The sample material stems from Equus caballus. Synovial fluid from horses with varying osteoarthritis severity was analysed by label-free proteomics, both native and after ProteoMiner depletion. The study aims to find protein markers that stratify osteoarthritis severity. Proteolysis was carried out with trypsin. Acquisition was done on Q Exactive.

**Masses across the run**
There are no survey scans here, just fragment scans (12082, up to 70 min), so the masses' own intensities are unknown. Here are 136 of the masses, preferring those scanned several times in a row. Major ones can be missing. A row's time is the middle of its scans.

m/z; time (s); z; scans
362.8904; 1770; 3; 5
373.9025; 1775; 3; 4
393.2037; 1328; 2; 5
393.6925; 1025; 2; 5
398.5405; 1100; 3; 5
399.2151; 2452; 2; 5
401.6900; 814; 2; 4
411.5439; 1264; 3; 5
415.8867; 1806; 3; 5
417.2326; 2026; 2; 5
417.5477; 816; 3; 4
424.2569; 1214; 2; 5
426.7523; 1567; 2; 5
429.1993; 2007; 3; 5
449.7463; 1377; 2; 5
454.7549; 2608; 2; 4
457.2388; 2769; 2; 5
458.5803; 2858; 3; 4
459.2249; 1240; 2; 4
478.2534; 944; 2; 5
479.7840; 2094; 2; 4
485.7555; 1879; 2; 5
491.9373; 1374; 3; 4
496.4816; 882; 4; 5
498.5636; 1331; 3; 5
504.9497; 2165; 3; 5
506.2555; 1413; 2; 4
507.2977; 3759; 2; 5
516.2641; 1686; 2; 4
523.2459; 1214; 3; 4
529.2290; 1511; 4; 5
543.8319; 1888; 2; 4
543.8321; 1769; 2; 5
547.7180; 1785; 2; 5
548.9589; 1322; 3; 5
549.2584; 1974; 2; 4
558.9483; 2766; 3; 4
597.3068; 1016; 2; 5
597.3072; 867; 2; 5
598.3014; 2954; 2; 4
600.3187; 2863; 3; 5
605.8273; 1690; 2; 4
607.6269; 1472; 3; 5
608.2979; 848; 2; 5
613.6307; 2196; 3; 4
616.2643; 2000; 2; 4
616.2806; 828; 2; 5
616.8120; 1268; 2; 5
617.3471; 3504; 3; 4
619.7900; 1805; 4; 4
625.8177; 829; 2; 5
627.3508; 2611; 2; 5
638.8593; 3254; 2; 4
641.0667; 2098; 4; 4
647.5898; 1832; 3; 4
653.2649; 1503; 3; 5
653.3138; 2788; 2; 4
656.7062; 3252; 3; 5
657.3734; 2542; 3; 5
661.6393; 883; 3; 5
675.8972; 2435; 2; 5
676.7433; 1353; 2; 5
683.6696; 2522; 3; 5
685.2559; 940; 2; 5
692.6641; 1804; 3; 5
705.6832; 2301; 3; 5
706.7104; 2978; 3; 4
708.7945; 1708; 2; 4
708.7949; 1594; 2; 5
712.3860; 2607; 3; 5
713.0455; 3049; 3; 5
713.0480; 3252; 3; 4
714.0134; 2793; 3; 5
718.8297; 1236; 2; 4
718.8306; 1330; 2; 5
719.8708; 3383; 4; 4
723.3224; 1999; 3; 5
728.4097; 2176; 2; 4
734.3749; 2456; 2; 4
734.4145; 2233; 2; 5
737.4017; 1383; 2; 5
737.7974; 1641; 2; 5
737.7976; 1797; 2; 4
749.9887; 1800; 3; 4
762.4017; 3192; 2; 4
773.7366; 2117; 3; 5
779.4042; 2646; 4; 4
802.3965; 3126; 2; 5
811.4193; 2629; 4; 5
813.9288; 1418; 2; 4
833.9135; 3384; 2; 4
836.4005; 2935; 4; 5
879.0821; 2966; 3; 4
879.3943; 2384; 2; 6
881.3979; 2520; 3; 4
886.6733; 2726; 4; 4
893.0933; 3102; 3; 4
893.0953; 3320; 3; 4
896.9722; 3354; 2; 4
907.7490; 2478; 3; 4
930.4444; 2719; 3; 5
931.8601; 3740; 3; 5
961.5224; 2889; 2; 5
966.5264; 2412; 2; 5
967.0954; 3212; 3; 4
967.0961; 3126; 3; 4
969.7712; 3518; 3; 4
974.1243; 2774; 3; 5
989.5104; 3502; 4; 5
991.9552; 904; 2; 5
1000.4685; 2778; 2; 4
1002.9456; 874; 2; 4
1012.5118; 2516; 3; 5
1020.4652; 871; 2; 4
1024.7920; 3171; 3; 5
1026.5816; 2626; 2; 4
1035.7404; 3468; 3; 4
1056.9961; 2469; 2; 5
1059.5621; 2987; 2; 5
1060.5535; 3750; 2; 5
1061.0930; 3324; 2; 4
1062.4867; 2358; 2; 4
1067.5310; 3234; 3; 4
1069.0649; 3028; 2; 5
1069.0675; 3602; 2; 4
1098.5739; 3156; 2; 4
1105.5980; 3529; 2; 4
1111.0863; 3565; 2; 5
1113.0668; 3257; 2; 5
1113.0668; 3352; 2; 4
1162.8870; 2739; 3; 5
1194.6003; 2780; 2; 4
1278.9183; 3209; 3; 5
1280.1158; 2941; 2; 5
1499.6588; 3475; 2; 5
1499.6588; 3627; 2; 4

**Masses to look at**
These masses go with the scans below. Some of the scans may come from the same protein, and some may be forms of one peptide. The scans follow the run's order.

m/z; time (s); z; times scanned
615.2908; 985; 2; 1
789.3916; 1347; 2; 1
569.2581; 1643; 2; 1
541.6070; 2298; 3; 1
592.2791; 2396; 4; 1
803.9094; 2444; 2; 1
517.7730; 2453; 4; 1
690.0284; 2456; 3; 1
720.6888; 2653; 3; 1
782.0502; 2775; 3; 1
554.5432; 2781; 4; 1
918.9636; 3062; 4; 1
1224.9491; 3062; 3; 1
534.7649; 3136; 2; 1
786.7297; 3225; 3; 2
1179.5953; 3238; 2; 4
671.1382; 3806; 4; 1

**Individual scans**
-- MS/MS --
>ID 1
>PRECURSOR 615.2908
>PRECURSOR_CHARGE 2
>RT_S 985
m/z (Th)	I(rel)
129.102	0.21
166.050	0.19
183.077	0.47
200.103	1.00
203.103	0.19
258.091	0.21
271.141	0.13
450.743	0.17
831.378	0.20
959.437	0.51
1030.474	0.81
Explained peaks: 203.103 y2+; 831.378 y7+; 959.437 y9+; 1030.474 y10+; 200.103 b2+; 271.141 b3+; 183.077 b2-NH3+; 258.091 internal PC(+57.02)
Rank 1: AQAGANTRPC(+57.02)PS (0.90)

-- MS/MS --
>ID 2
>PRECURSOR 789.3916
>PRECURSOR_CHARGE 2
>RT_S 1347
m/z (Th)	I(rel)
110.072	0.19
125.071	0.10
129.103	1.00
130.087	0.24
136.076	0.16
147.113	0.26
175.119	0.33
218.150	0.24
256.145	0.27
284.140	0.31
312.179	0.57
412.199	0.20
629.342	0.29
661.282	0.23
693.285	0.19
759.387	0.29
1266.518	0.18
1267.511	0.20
Explained peaks: 147.113 y1+; 218.150 y2+; 629.342 y5+; 693.285 b6+; 129.103 y1-H2O+; 130.087 y1-NH3+; 412.199 internal QPW; 136.076 imm(Y)
Rank 1: KGNDYDKQPWQAK (0.90)

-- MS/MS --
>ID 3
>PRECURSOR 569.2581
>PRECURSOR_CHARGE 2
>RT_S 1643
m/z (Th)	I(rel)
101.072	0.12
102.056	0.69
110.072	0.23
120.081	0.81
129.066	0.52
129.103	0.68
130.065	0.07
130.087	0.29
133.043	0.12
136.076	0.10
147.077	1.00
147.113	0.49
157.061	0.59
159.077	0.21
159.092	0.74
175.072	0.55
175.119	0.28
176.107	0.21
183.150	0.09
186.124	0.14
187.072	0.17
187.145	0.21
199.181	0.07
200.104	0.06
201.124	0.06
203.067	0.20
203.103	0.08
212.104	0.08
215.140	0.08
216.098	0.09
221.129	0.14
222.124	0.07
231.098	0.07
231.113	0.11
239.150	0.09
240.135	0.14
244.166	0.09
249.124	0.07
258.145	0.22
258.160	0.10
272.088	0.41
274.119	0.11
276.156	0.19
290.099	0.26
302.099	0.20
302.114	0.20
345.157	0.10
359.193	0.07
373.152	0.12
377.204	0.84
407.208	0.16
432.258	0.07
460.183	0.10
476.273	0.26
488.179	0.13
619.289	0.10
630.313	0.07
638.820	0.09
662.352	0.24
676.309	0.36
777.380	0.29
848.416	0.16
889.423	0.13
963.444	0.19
Explained peaks: 147.113 y1+; 276.156 y2+; 377.204 y3+; 476.273 y4+; 662.352 y5+; 777.380 y6+; 848.416 y7+; 963.444 y8+; 175.072 b2+; 290.099 b3+; 129.103 y1-H2O+; 130.087 y1-NH3+; 258.145 y2-H2O+; 359.193 y3-H2O+; 157.061 b2-H2O+; 272.088 b3-H2O+; 147.077 a2+; 159.077 internal DA-CO; 187.072 internal DA; 201.124 internal VT; 203.067 internal SD; 203.103 internal TE-CO; 231.098 internal TE; 274.119 internal DW-CO; 302.099 internal DAD; 302.114 internal DW; 373.152 internal ADW; 488.179 internal DADW; 102.056 imm(E); 159.092 imm(W)
Rank 1: SSDADWVTEK (0.99)
Another precursor seems to contribute: FTNVGPDTMR, 2+, precursor 569.27. Ions: 175.119 y1+; 249.124 b2+; 407.208 y3+; 619.289 y5+; 676.309 y6+; 889.423 y8+

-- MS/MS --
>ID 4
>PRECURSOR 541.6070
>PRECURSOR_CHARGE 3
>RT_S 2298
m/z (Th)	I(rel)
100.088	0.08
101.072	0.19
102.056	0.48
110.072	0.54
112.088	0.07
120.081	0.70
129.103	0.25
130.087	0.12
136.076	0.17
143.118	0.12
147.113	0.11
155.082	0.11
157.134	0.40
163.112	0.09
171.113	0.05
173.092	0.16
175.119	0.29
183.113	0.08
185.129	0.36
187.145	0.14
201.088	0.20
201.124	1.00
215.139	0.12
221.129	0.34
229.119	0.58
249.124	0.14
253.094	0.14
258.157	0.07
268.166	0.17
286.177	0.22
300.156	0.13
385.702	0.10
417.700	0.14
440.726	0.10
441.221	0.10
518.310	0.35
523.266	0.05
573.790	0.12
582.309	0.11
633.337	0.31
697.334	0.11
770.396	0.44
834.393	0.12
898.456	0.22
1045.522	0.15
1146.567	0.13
Explained peaks: 175.119 y1+; 582.309 y4+; 697.334 y5+; 834.393 y6+; 417.700 y6++; 229.119 b2+; 300.156 b3+; 258.157 y2-CH4SO+; 518.310 y4-CH4SO+; 633.337 y5-CH4SO+; 770.396 y6-CH4SO+; 385.702 y6-CH4SO++; 898.456 y7-CH4SO+; 1045.522 y8-CH4SO+; 1146.567 y9-CH4SO+; 201.124 a2+; 268.166 internal ALT-H2O; 286.177 internal ALT; 101.072 imm(Q); 102.056 imm(E); 110.072 imm(H); 112.088 imm(R-NH3); 120.081 imm(F)
Rank 1: VEALTFQHDFLM(+15.99)R (0.99)

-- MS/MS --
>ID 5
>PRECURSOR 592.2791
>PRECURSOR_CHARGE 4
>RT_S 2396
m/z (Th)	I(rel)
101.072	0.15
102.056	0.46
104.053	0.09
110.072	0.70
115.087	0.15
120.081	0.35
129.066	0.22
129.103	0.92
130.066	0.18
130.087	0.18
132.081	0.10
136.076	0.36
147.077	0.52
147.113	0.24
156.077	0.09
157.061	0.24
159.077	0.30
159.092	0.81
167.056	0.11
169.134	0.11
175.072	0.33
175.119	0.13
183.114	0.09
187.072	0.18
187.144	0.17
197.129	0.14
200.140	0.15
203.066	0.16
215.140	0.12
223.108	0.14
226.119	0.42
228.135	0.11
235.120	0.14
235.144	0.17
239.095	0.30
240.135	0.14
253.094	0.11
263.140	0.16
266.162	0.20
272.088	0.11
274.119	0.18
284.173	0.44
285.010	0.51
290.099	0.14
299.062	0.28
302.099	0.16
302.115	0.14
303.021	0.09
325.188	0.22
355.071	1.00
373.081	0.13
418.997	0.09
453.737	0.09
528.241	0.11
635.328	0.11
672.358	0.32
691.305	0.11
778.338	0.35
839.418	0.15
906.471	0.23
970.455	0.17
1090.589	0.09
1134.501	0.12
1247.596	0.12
Against scan 3, the neutral mass is about 1228.59 Da heavier. The peaks in common include scan 3's b2+, b3+ and y1+.
Explained peaks: 147.113 y1+; 284.173 y2+; 528.241 y4+; 691.305 y5+; 778.338 y6+; 1134.501 y9+; 1247.596 y10+; 175.072 b2+; 290.099 b3+; 129.103 y1-H2O+; 130.087 y1-NH3+; 266.162 y2-H2O+; 157.061 b2-H2O+; 272.088 b3-H2O+; 147.077 a2+; 302.099 internal DAD; 102.056 imm(E); 110.072 imm(H); 136.076 imm(Y); 159.092 imm(W)
Rank 1: SSDADWVTEKLNEISYEDHK (0.90)

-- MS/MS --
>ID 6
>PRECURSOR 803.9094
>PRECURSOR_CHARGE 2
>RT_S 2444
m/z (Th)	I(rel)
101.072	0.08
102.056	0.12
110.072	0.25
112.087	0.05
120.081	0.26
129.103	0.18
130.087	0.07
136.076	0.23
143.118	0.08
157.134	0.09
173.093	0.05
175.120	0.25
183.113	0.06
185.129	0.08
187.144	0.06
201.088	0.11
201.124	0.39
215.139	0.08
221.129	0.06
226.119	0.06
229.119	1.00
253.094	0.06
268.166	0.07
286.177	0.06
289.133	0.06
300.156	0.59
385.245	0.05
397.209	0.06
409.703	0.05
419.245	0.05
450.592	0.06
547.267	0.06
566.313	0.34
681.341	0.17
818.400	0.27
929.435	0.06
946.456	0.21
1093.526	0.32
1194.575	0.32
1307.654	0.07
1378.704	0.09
Compared with scan 4, the neutral mass is about 15.99 Da lighter. The peaks in common include that scan's b2+, b3+ and y1+. Shifted by that mass, divided by the ion's charge: scan 4's y4+ to 566.313, y5+ to 681.341, y6+ to 818.400, y6++ to 409.703.
Explained peaks: 175.120 y1+; 419.245 y3+; 566.313 y4+; 681.341 y5+; 818.400 y6+; 409.703 y6++; 946.456 y7+; 1093.526 y8+; 547.267 y8++; 1194.575 y9+; 1307.654 y10+; 1378.704 y11+; 229.119 b2+; 300.156 b3+; 289.133 y2-NH3+; 929.435 y7-NH3+; 201.124 a2+; 157.134 internal AL-CO; 173.093 internal EA-CO; 185.129 internal AL; 187.144 internal LT-CO; 201.088 internal EA; 215.139 internal LT; 253.094 internal HD; 268.166 internal ALT-H2O; 286.177 internal ALT; 101.072 imm(Q); 102.056 imm(E); 110.072 imm(H); 112.087 imm(R-NH3); 120.081 imm(F)
Rank 1: VEALTFQHDFLMR (0.99)

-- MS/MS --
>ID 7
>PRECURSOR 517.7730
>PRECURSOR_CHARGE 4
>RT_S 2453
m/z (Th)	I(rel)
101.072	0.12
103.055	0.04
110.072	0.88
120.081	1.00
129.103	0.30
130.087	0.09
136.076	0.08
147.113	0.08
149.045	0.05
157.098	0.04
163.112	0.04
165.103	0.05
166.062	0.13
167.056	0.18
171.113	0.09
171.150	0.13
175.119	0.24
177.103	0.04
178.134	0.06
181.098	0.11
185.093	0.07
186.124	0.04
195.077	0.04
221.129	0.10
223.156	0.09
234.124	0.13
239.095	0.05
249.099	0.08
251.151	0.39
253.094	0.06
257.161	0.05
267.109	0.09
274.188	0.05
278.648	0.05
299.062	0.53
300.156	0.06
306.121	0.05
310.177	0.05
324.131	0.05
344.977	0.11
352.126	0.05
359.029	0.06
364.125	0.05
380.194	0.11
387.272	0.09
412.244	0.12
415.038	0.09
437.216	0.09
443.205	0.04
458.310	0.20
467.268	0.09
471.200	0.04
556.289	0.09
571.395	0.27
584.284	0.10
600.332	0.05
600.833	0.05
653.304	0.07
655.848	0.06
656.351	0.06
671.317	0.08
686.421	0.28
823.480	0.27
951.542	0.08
Explained peaks: 175.119 y1+; 274.188 y2+; 387.272 y3+; 458.310 y4+; 571.395 y5+; 686.421 y6+; 823.480 y7+; 412.244 y7++; 951.542 y8+; 600.332 y10++; 251.151 b2+; 380.194 b3+; 437.216 b4+; 584.284 b5+; 671.317 b6+; 257.161 y2-NH3+; 467.268 y8-H2O++; 653.304 b6-H2O+; 223.156 a2+; 556.289 a5+; 157.098 internal SP-CO; 185.093 internal SP; 249.099 internal HE-H2O; 253.094 internal HD; 267.109 internal HE; 300.156 internal PTT; 306.121 internal HEG-H2O; 324.131 internal HEG; 471.200 internal HEGF; 101.072 imm(Q); 110.072 imm(H); 120.081 imm(F); 600.833 y10++ iso1
Rank 1: LHEGFSPTTFQHDLALVR (0.99)

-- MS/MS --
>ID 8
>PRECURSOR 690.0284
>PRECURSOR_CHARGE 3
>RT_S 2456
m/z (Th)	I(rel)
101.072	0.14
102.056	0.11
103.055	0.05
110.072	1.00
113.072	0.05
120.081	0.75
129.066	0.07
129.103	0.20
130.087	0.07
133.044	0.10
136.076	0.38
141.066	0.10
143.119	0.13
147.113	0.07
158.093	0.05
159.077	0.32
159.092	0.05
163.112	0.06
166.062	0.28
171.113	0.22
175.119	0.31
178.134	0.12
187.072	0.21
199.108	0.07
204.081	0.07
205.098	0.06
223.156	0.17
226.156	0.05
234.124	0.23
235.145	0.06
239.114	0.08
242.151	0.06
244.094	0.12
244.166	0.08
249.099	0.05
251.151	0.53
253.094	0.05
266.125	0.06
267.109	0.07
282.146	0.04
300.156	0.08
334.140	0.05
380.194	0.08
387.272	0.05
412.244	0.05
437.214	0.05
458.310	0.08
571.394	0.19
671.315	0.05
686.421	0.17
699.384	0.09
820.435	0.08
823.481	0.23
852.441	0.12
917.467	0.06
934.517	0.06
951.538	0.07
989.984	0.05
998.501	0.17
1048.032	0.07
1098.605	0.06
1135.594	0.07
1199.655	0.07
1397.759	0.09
Same neutral mass as scan 7, at another charge and at about the same time. Shared peaks include that scan's y1+, y3+, y4+, y5+, y6+, y7+, y7++ and y8+.
Explained peaks: 175.119 y1+; 387.272 y3+; 458.310 y4+; 571.394 y5+; 686.421 y6+; 823.481 y7+; 412.244 y7++; 951.538 y8+; 1098.605 y9+; 1199.655 y10+; 1397.759 y12+; 699.384 y12++; 251.151 b2+; 380.194 b3+; 437.214 b4+; 671.315 b6+; 158.093 y1-NH3+; 934.517 y8-NH3+; 223.156 a2+; 159.077 internal EG-CO; 171.113 internal PT-CO; 187.072 internal EG; 199.108 internal PT; 205.098 internal GF; 239.114 internal HE-CO; 249.099 internal HE-H2O; 253.094 internal HD; 266.125 internal QH; 267.109 internal HE; 282.146 internal PTT-H2O; 300.156 internal PTT; 334.140 internal EGF; 101.072 imm(Q); 102.056 imm(E); 110.072 imm(H); 120.081 imm(F)
Rank 1: LHEGFSPTTFQHDLALVR (0.99)

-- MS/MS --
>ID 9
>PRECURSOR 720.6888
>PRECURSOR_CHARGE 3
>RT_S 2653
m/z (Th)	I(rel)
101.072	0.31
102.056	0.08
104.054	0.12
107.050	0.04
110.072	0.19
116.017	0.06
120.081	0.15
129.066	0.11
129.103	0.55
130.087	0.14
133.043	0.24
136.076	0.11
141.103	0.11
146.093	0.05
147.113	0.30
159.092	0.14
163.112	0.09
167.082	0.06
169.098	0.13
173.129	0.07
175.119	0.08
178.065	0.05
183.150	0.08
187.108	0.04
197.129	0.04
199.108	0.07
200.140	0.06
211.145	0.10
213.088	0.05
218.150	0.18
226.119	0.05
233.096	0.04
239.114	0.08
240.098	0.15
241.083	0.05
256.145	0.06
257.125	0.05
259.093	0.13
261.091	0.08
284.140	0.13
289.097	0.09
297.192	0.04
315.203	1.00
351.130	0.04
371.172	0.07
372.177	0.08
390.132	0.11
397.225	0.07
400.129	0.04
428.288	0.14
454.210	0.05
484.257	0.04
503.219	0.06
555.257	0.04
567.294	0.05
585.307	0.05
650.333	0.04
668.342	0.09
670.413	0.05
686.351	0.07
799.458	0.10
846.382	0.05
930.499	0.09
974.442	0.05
Explained peaks: 147.113 y1+; 218.150 y2+; 315.203 y3+; 428.288 y4+; 670.413 y6+; 799.458 y7+; 930.499 y8+; 211.145 b2+; 397.225 b3+; 484.257 b4+; 585.307 b5+; 686.351 b6+; 846.382 b7+; 974.442 b8+; 129.103 y1-H2O+; 130.087 y1-NH3+; 200.140 y2-H2O+; 297.192 y3-H2O+; 567.294 b5-H2O+; 668.342 b6-H2O+; 183.150 a2+; 141.103 internal PA-CO; 169.098 internal PA; 233.096 internal ME-CO; 241.083 internal EE-H2O; 256.145 internal PW-CO; 257.125 internal QQ; 259.093 internal EE; 261.091 internal ME; 284.140 internal PW; 289.097 internal C(+57.02)Q; 371.172 internal PWS; 372.177 internal EEL; 390.132 internal MEE; 503.219 internal MEEL; 101.072 imm(Q); 102.056 imm(E); 104.054 imm(M); 133.043 imm(C(cam)); 159.092 imm(W)
Rank 1: LPWSTTC(+57.02)QQQMEELLPAK (0.99)

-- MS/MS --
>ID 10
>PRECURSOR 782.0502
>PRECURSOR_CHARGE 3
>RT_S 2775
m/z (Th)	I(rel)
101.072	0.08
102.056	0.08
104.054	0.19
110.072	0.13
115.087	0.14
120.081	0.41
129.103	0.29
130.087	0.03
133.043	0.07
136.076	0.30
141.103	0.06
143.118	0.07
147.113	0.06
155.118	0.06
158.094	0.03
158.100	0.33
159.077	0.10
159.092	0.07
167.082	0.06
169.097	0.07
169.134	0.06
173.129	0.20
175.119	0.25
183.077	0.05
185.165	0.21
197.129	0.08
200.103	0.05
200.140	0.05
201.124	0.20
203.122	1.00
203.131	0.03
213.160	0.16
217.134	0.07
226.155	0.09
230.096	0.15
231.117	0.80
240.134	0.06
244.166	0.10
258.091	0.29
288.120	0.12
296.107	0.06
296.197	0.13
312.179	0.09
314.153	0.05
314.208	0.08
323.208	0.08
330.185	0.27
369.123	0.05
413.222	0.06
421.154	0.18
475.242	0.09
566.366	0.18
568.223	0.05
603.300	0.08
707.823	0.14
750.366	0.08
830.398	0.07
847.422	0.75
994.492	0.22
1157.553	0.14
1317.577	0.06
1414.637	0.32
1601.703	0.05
Explained peaks: 175.119 y1+; 312.179 y2+; 475.242 y3+; 603.300 y4+; 750.366 y5+; 847.422 y6+; 994.492 y7+; 1157.553 y8+; 1317.577 y9+; 1414.637 y10+; 707.823 y10++; 231.117 b2+; 330.185 b3+; 158.094 y1-NH3+; 830.398 y6-NH3+; 203.122 a2+; 159.077 internal TG; 173.129 internal TV-CO; 185.165 internal VL-CO; 201.124 internal TV; 213.160 internal VL; 230.096 internal PC(+57.02)-CO; 258.091 internal PC(+57.02); 288.120 internal TGE; 296.197 internal VLT-H2O; 314.208 internal VLT; 421.154 internal PC(+57.02)Y; 568.223 internal PC(+57.02)YF; 101.072 imm(Q); 102.056 imm(E); 104.054 imm(M); 110.072 imm(H); 120.081 imm(F); 133.043 imm(C(cam)); 136.076 imm(Y)
Rank 1: MVVLTVTGEPC(+57.02)YFPFQYHR (0.99)

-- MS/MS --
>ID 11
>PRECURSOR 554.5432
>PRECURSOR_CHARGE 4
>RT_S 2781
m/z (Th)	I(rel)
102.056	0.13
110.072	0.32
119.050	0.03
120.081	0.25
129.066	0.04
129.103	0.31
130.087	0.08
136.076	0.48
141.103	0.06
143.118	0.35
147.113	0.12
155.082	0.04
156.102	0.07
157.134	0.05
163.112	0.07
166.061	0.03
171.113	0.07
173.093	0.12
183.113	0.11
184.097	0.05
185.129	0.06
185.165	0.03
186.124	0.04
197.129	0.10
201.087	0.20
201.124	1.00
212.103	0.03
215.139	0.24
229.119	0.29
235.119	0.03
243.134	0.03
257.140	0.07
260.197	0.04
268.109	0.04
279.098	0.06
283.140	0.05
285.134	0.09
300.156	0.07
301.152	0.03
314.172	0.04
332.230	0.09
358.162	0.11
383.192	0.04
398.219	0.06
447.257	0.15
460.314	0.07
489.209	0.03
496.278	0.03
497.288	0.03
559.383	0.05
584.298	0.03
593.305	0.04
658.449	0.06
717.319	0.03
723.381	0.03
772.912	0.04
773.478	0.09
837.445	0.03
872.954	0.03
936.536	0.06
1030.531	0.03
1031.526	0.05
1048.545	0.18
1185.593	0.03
Explained peaks: 147.113 y1+; 332.230 y3+; 447.257 y4+; 837.445 y7+; 1048.545 y9+; 1185.593 y10+; 593.305 y10++; 723.381 y12++; 772.912 y13++; 872.954 y15++; 229.119 b2+; 358.162 b3+; 129.103 y1-H2O+; 130.087 y1-NH3+; 1031.526 y9-NH3+; 201.124 a2+; 157.134 internal IA-CO; 173.093 internal AE-CO; 185.129 internal IA; 186.124 internal GK; 201.087 internal AE; 212.103 internal PN; 215.139 internal LE-CO; 235.119 internal HP; 243.134 internal LE; 257.140 internal FH-CO; 285.134 internal FH; 300.156 internal AEV; 301.152 internal N(+0.98)GK; 314.172 internal EIA; 398.219 internal LFH; 489.209 internal PNYN; 497.288 internal VLFH; 717.319 internal PNYNIN(+0.98); 102.056 imm(E); 110.072 imm(H); 120.081 imm(F); 136.076 imm(Y)
Rank 1: DLEIAEVLFHPNYNIN(+0.98)GKK (0.98)

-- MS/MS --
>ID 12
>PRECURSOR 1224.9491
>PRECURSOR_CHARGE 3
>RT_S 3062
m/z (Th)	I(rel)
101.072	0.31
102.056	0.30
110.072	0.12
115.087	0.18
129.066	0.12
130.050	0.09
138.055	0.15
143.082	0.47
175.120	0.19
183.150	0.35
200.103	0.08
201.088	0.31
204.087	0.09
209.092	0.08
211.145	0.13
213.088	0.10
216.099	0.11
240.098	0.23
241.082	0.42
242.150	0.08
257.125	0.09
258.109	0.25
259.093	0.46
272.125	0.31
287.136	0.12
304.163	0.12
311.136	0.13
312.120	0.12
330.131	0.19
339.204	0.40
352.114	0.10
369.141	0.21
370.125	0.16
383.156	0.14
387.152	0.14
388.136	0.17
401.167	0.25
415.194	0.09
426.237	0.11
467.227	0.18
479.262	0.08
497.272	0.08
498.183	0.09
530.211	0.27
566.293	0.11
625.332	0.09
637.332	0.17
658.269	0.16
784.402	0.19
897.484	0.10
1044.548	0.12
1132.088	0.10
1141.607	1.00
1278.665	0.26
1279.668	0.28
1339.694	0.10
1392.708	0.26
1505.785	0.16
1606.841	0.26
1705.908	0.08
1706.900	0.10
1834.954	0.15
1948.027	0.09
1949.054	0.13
Explained peaks: 175.120 y1+; 304.163 y2+; 467.227 y3+; 566.293 y4+; 637.332 y5+; 784.402 y6+; 897.484 y7+; 1044.548 y8+; 1141.607 y9+; 1278.665 y10+; 1392.708 y11+; 1505.785 y12+; 1606.841 y13+; 1705.908 y14+; 1834.954 y15+; 1948.027 y16+; 1132.088 y19++; 143.082 b2+; 272.125 b3+; 401.167 b4+; 530.211 b5+; 658.269 b6+; 287.136 y2-NH3+; 383.156 b4-H2O+; 115.087 a2+; 183.150 internal PI-CO; 200.103 internal AQ; 201.088 internal AE; 211.145 internal PI; 216.099 internal QS; 240.098 internal EQ-H2O; 241.082 internal EE-H2O; 242.150 internal IQ; 257.125 internal QQ; 258.109 internal EQ; 259.093 internal EE; 312.120 internal AEE-H2O; 330.131 internal AEE; 339.204 internal QPI; 369.141 internal EEQ-H2O; 370.125 internal EEE-H2O; 387.152 internal EEQ; 388.136 internal EEE; 415.194 internal QSAQ; 426.237 internal PIQS; 497.272 internal PIQSA; 625.332 internal PIQSAQ; 101.072 imm(Q); 102.056 imm(E); 110.072 imm(H); 1279.668 y10+ iso1; 1706.900 y14+ iso1
Rank 1: AAEEEQPIQSAQQSEVLEVTLNHPFLFAVYER (0.99)

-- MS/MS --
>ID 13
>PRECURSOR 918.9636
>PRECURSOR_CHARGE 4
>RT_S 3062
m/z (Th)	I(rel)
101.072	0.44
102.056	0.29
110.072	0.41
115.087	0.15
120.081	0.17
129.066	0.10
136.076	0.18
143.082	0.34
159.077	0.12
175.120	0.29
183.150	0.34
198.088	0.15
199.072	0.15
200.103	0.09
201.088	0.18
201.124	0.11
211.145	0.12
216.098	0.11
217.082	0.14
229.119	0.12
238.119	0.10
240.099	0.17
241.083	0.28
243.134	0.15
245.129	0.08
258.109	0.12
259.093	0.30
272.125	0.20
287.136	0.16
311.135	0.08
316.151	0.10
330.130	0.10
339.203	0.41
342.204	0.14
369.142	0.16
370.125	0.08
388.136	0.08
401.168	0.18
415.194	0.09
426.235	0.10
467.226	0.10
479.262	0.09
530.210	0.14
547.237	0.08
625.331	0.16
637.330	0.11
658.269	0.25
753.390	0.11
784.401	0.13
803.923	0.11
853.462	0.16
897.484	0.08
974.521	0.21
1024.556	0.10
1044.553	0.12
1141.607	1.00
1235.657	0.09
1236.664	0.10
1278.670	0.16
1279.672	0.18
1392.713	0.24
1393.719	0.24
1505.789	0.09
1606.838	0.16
The same neutral mass as scan 12, in a different charge state and at about the same time. Recurring here: that scan's y6+, y7+, y8+, y9+, y10+, y11+, y12+ and y13+.
Explained peaks: 175.120 y1+; 467.226 y3+; 637.330 y5+; 784.401 y6+; 897.484 y7+; 1044.553 y8+; 1141.607 y9+; 1278.670 y10+; 1392.713 y11+; 1505.789 y12+; 1606.838 y13+; 803.923 y13++; 853.462 y14++; 974.521 y16++; 143.082 b2+; 272.125 b3+; 401.168 b4+; 530.210 b5+; 658.269 b6+; 287.136 y2-NH3+; 115.087 a2+; 159.077 internal SA; 183.150 internal PI-CO; 198.088 internal QS-H2O; 199.072 internal SE-H2O; 200.103 internal AQ; 201.088 internal AE; 201.124 internal VT; 211.145 internal PI; 216.098 internal QS; 217.082 internal SE; 229.119 internal EV; 240.099 internal EQ-H2O; 241.083 internal EE-H2O; 243.134 internal LE; 245.129 internal PF; 258.109 internal EQ; 259.093 internal EE; 316.151 internal SEV; 330.130 internal AEE; 339.203 internal QPI; 342.204 internal EVL; 370.125 internal EEE-H2O; 388.136 internal EEE; 415.194 internal QSAQ; 426.235 internal PIQS; 625.331 internal PIQSAQ; 101.072 imm(Q); 102.056 imm(E); 110.072 imm(H); 120.081 imm(F); 136.076 imm(Y); 1279.672 y10+ iso1; 1393.719 y11+ iso1
Rank 1: AAEEEQPIQSAQQSEVLEVTLNHPFLFAVYER (0.99)

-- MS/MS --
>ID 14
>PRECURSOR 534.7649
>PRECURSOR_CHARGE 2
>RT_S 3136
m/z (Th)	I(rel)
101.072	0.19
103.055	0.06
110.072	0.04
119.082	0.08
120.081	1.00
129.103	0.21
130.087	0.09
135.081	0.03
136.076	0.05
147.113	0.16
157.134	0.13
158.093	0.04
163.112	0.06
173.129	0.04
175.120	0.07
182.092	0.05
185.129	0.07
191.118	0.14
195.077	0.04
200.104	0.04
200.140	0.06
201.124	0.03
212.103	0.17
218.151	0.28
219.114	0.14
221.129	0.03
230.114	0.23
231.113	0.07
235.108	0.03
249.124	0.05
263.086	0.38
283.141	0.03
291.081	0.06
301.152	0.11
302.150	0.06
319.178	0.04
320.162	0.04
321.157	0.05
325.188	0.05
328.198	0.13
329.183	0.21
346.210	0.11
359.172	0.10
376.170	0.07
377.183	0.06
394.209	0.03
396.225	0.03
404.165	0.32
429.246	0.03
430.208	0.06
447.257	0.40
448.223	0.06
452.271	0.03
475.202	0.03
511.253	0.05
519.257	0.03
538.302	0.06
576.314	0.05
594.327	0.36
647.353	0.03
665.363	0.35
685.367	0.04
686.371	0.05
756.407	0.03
Explained peaks: 147.113 y1+; 218.151 y2+; 346.210 y3+; 447.257 y4+; 594.327 y5+; 665.363 y6+; 291.081 b2+; 404.165 b3+; 475.202 b4+; 129.103 y1-H2O+; 130.087 y1-NH3+; 200.140 y2-H2O+; 201.124 y2-NH3+; 328.198 y3-H2O+; 329.183 y3-NH3+; 429.246 y4-H2O+; 576.314 y5-H2O+; 647.353 y6-H2O+; 263.086 a2+; 376.170 a3+; 157.134 internal LA-CO; 185.129 internal LA; 191.118 internal AF-CO; 200.104 internal QA; 212.103 internal TQ-H2O; 219.114 internal AF; 221.129 internal FT-CO; 230.114 internal TQ; 231.113 internal FT-H2O; 249.124 internal FT; 283.141 internal TQA-H2O; 301.152 internal TQA; 302.150 internal AFT-H2O; 320.162 internal AFT; 359.172 internal FTQ-H2O; 377.183 internal FTQ; 448.223 internal AFTQ; 101.072 imm(Q); 120.081 imm(F)
Rank 1: C(+39.99)FLAFTQAK (0.75)

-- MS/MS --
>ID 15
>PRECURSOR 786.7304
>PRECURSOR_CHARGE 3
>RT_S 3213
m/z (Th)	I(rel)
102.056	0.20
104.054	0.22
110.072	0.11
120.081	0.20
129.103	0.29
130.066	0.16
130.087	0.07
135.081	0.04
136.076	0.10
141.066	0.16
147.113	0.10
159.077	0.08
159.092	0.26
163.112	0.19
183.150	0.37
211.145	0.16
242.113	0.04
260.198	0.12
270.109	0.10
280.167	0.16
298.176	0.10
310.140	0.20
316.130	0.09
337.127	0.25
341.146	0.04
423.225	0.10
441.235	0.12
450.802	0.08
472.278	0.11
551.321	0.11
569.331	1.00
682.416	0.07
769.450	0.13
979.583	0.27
Explained peaks: 147.113 y1+; 260.198 y2+; 472.278 y4+; 569.331 y5+; 682.416 y6+; 769.450 y7+; 979.583 y9+; 159.077 b2+; 129.103 y1-H2O+; 130.087 y1-NH3+; 551.321 y5-H2O+; 141.066 b2-H2O+; 270.109 b3-H2O+; 341.146 b4-H2O+; 183.150 internal PI-CO; 211.145 internal PI; 280.167 internal PIS-H2O; 298.176 internal PIS; 310.140 internal PPD; 316.130 internal WE; 423.225 internal LPPD; 102.056 imm(E); 104.054 imm(M); 159.092 imm(W)
Rank 1: GTEAAGTTMWEIMPISLPPDLK (0.90)

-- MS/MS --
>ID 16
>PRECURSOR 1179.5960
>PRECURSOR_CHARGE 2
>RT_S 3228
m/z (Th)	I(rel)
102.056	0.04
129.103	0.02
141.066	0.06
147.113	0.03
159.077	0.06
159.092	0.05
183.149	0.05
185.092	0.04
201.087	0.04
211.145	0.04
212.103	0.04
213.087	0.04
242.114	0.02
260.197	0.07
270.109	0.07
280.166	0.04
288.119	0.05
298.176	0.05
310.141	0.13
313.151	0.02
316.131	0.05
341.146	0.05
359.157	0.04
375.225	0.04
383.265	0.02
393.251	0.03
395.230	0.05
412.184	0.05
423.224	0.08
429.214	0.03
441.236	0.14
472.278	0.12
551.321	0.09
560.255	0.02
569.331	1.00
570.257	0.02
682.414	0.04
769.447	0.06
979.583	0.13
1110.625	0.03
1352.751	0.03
Same neutral mass as scan 15, in a different charge state and at about the same time. The peaks in common include that scan's b2+, y1+, y2+, y4+, y5+, y6+, y7+ and y9+.
Explained peaks: 147.113 y1+; 260.197 y2+; 375.225 y3+; 472.278 y4+; 569.331 y5+; 682.414 y6+; 769.447 y7+; 979.583 y9+; 1110.625 y10+; 1352.751 y12+; 159.077 b2+; 288.119 b3+; 359.157 b4+; 129.103 y1-H2O+; 551.321 y5-H2O+; 141.066 b2-H2O+; 270.109 b3-H2O+; 341.146 b4-H2O+; 412.184 b5-H2O+; 570.257 b7-H2O+; 183.149 internal PI-CO; 185.092 internal PD-CO; 201.087 internal EA; 211.145 internal PI; 213.087 internal PD; 280.166 internal PIS-H2O; 298.176 internal PIS; 310.141 internal PPD; 316.131 internal WE; 395.230 internal SLPP; 423.224 internal LPPD; 429.214 internal WEI; 560.255 internal MWEI; 102.056 imm(E); 159.092 imm(W)
Rank 1: GTEAAGTTMWEIMPISLPPDLK (0.99)

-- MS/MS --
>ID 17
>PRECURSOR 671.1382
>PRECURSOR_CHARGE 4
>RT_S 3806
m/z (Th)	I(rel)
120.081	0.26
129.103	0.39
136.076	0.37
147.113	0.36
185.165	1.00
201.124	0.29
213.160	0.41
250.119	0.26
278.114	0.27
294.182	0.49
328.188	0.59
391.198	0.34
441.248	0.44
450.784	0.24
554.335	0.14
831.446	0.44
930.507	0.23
Explained peaks: 147.113 y1+; 294.182 y2+; 441.248 y3+; 554.335 y4+; 831.446 y6+; 930.507 y7+; 213.160 b2+; 328.188 b3+; 129.103 y1-H2O+; 185.165 a2+; 201.124 internal TV; 250.119 internal NY-CO; 278.114 internal NY; 391.198 internal NYI; 120.081 imm(F); 136.076 imm(Y)
Rank 1: IVDLVKDLDKDTVLALVNYIFFK (0.90)

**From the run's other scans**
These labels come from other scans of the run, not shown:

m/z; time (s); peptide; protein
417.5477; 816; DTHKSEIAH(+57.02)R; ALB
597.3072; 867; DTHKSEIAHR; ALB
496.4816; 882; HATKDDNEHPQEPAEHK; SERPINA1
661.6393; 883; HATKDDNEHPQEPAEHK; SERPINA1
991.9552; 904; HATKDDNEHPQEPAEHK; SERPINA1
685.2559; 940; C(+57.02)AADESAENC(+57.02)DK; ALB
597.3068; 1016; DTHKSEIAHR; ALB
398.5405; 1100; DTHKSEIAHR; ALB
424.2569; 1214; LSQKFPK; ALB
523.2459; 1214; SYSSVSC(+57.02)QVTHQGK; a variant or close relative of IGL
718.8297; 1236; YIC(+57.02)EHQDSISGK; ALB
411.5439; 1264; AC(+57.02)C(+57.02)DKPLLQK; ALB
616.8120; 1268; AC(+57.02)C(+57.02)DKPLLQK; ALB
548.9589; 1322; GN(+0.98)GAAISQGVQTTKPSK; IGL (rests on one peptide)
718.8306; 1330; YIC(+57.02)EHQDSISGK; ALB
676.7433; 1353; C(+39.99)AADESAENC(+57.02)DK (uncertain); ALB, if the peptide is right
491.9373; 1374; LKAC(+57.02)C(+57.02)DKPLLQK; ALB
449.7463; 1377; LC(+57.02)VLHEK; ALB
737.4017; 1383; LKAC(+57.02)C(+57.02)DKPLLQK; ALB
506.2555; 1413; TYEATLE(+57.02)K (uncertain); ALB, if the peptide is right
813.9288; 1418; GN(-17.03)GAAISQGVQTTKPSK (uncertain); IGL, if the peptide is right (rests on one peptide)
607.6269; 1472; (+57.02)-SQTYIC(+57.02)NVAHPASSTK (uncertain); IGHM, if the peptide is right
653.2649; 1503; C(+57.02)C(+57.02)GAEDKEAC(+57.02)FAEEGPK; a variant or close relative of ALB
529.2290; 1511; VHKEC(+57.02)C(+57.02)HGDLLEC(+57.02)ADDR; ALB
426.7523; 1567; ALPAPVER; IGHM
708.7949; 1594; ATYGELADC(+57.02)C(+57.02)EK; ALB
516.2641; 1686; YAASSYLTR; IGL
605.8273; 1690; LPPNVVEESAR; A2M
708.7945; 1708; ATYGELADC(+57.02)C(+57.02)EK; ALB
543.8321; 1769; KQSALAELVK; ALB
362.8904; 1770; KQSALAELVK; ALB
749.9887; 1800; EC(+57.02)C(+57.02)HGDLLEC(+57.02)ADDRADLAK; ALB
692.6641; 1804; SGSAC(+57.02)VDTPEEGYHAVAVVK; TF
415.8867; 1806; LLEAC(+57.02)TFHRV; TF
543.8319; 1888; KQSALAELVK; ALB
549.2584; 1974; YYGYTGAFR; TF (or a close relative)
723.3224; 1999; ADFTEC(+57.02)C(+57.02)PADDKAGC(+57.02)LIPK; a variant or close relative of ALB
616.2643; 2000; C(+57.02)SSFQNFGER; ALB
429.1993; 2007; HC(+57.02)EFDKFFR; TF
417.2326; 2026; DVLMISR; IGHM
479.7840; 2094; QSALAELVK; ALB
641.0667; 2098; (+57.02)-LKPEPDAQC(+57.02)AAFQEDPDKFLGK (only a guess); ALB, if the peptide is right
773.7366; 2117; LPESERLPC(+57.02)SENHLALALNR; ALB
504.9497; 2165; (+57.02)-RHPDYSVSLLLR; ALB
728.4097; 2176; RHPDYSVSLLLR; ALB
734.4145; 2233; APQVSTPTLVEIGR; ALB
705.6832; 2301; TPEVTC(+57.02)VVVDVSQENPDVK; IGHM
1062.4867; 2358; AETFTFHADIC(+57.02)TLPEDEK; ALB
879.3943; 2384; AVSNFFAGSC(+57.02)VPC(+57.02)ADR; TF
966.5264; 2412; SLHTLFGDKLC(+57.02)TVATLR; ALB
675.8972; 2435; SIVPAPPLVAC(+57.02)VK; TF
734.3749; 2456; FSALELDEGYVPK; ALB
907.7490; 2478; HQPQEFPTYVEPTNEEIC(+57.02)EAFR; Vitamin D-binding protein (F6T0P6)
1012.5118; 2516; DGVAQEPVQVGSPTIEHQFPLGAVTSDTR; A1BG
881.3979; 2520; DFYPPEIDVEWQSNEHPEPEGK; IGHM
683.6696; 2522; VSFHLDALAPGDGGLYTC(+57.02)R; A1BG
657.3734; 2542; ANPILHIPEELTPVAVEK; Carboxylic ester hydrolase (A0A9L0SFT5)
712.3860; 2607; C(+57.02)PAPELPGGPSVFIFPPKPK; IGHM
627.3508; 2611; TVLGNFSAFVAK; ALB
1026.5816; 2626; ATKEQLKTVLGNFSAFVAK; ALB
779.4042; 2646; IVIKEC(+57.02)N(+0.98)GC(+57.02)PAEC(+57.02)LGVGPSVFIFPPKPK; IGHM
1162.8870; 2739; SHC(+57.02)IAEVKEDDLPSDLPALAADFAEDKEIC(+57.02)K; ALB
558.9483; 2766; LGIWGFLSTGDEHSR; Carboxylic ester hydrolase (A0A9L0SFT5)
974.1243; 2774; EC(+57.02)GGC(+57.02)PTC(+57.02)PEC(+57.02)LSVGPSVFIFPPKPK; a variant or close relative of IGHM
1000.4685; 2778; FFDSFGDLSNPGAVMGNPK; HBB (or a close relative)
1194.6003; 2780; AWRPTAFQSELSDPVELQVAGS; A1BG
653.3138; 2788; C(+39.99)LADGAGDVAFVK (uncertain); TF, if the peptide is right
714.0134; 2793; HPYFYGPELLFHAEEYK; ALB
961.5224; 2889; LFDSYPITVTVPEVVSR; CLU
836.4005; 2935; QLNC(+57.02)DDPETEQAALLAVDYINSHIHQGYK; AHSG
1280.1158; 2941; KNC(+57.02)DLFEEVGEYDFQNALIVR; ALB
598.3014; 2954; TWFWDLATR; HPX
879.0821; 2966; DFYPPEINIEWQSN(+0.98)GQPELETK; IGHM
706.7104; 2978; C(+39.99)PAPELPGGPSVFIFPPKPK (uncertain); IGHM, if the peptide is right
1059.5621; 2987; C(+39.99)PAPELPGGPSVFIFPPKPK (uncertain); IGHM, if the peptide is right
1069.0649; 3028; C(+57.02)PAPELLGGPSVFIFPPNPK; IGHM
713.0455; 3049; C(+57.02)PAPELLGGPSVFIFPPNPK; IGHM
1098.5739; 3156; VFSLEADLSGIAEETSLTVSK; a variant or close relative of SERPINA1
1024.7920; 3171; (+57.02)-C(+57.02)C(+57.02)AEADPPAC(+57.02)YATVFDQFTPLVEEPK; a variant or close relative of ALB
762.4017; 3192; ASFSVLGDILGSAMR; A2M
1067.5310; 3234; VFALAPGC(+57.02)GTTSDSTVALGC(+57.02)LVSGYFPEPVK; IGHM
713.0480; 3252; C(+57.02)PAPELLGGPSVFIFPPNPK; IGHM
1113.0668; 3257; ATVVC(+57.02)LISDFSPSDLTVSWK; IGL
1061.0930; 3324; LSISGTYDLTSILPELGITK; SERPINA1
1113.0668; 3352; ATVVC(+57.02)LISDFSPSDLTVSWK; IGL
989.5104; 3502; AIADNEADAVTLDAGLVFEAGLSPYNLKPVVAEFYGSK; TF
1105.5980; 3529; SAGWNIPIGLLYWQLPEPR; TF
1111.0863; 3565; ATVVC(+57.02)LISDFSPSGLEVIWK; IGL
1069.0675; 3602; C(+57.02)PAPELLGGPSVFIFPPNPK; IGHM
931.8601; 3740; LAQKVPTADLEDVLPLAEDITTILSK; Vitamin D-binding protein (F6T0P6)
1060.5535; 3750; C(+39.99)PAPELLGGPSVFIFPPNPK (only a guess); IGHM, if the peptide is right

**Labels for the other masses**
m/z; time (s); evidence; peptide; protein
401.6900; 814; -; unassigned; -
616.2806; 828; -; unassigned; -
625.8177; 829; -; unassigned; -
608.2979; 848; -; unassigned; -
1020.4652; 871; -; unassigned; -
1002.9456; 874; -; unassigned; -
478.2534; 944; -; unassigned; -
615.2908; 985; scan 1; AQAGANTRPC(+57.02)PS; HSPG2
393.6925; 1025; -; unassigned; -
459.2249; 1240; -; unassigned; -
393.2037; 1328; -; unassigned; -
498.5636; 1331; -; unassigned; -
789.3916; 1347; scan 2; KGNDYDKQPWQAK; CFB
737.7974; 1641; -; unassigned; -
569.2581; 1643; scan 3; SSDADWVTEK; CFB
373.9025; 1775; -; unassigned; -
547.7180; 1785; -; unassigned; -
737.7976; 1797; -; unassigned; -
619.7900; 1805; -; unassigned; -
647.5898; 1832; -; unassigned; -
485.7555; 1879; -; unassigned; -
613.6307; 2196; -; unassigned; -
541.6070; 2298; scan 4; VEALTFQHDFLM(+15.99)R; AGT
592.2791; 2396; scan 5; SSDADWVTEKLNEISYEDHK; CFB
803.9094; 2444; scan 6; VEALTFQHDFLMR; AGT
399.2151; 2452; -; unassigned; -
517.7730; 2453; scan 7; LHEGFSPTTFQHDLALVR; F12
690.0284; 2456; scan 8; LHEGFSPTTFQHDLALVR; F12
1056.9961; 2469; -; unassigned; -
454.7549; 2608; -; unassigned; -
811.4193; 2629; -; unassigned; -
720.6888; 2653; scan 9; LPWSTTC(+57.02)QQQMEELLPAK; CFB
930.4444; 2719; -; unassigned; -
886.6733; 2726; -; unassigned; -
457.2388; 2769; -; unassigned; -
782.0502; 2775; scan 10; MVVLTVTGEPC(+57.02)YFPFQYHR; F12
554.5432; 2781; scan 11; DLEIAEVLFHPNYNIN(+0.98)GKK; CFB
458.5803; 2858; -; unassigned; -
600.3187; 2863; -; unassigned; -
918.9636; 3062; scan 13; AAEEEQPIQSAQQSEVLEVTLNHPFLFAVYER; AGT
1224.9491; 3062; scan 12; AAEEEQPIQSAQQSEVLEVTLNHPFLFAVYER; AGT
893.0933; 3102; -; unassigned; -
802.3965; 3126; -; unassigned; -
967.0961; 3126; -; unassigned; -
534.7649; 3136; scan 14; C(+39.99)FLAFTQAK (uncertain); CLEC3B, if the peptide is right
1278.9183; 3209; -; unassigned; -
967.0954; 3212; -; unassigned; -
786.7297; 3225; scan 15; GTEAAGTTMWEIMPISLPPDLK; SERPINA1
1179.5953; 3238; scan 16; GTEAAGTTMWEIMPISLPPDLK; SERPINA1
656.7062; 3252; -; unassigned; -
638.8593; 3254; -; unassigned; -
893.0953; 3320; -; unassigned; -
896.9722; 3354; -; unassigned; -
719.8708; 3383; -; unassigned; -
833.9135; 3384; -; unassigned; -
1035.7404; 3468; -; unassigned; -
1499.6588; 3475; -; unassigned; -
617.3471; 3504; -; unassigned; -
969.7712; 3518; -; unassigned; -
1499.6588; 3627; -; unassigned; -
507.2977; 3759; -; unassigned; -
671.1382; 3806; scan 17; IVDLVKDLDKDTVLALVNYIFFK; SERPINA1

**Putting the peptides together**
- Scans 2, 3, 5, 9 and 11: 5 peptides of Complement factor B (CFB, A0A3Q2IDD2). These scans cover residues 329-348, 486-498, 547-565 and 609-626 of its 768 residues.
- Scans 4, 6, 12 and 13: 2 peptides of Angiotensinogen (AGT, F6W4R2). These scans cover residues 372-384 and 450-481 of its 499 residues.
- Scans 7, 8 and 10: 2 peptides of Coagulation factor XII (F12, F7DGR1). These scans cover residues 37-55 and 447-464 of its 615 residues.
- Scans 15, 16 and 17: 2 peptides of Serpin family A member 1 (SERPINA1, A0A5F5PRE7). These scans cover residues 196-218 and 412-433 of its 462 residues.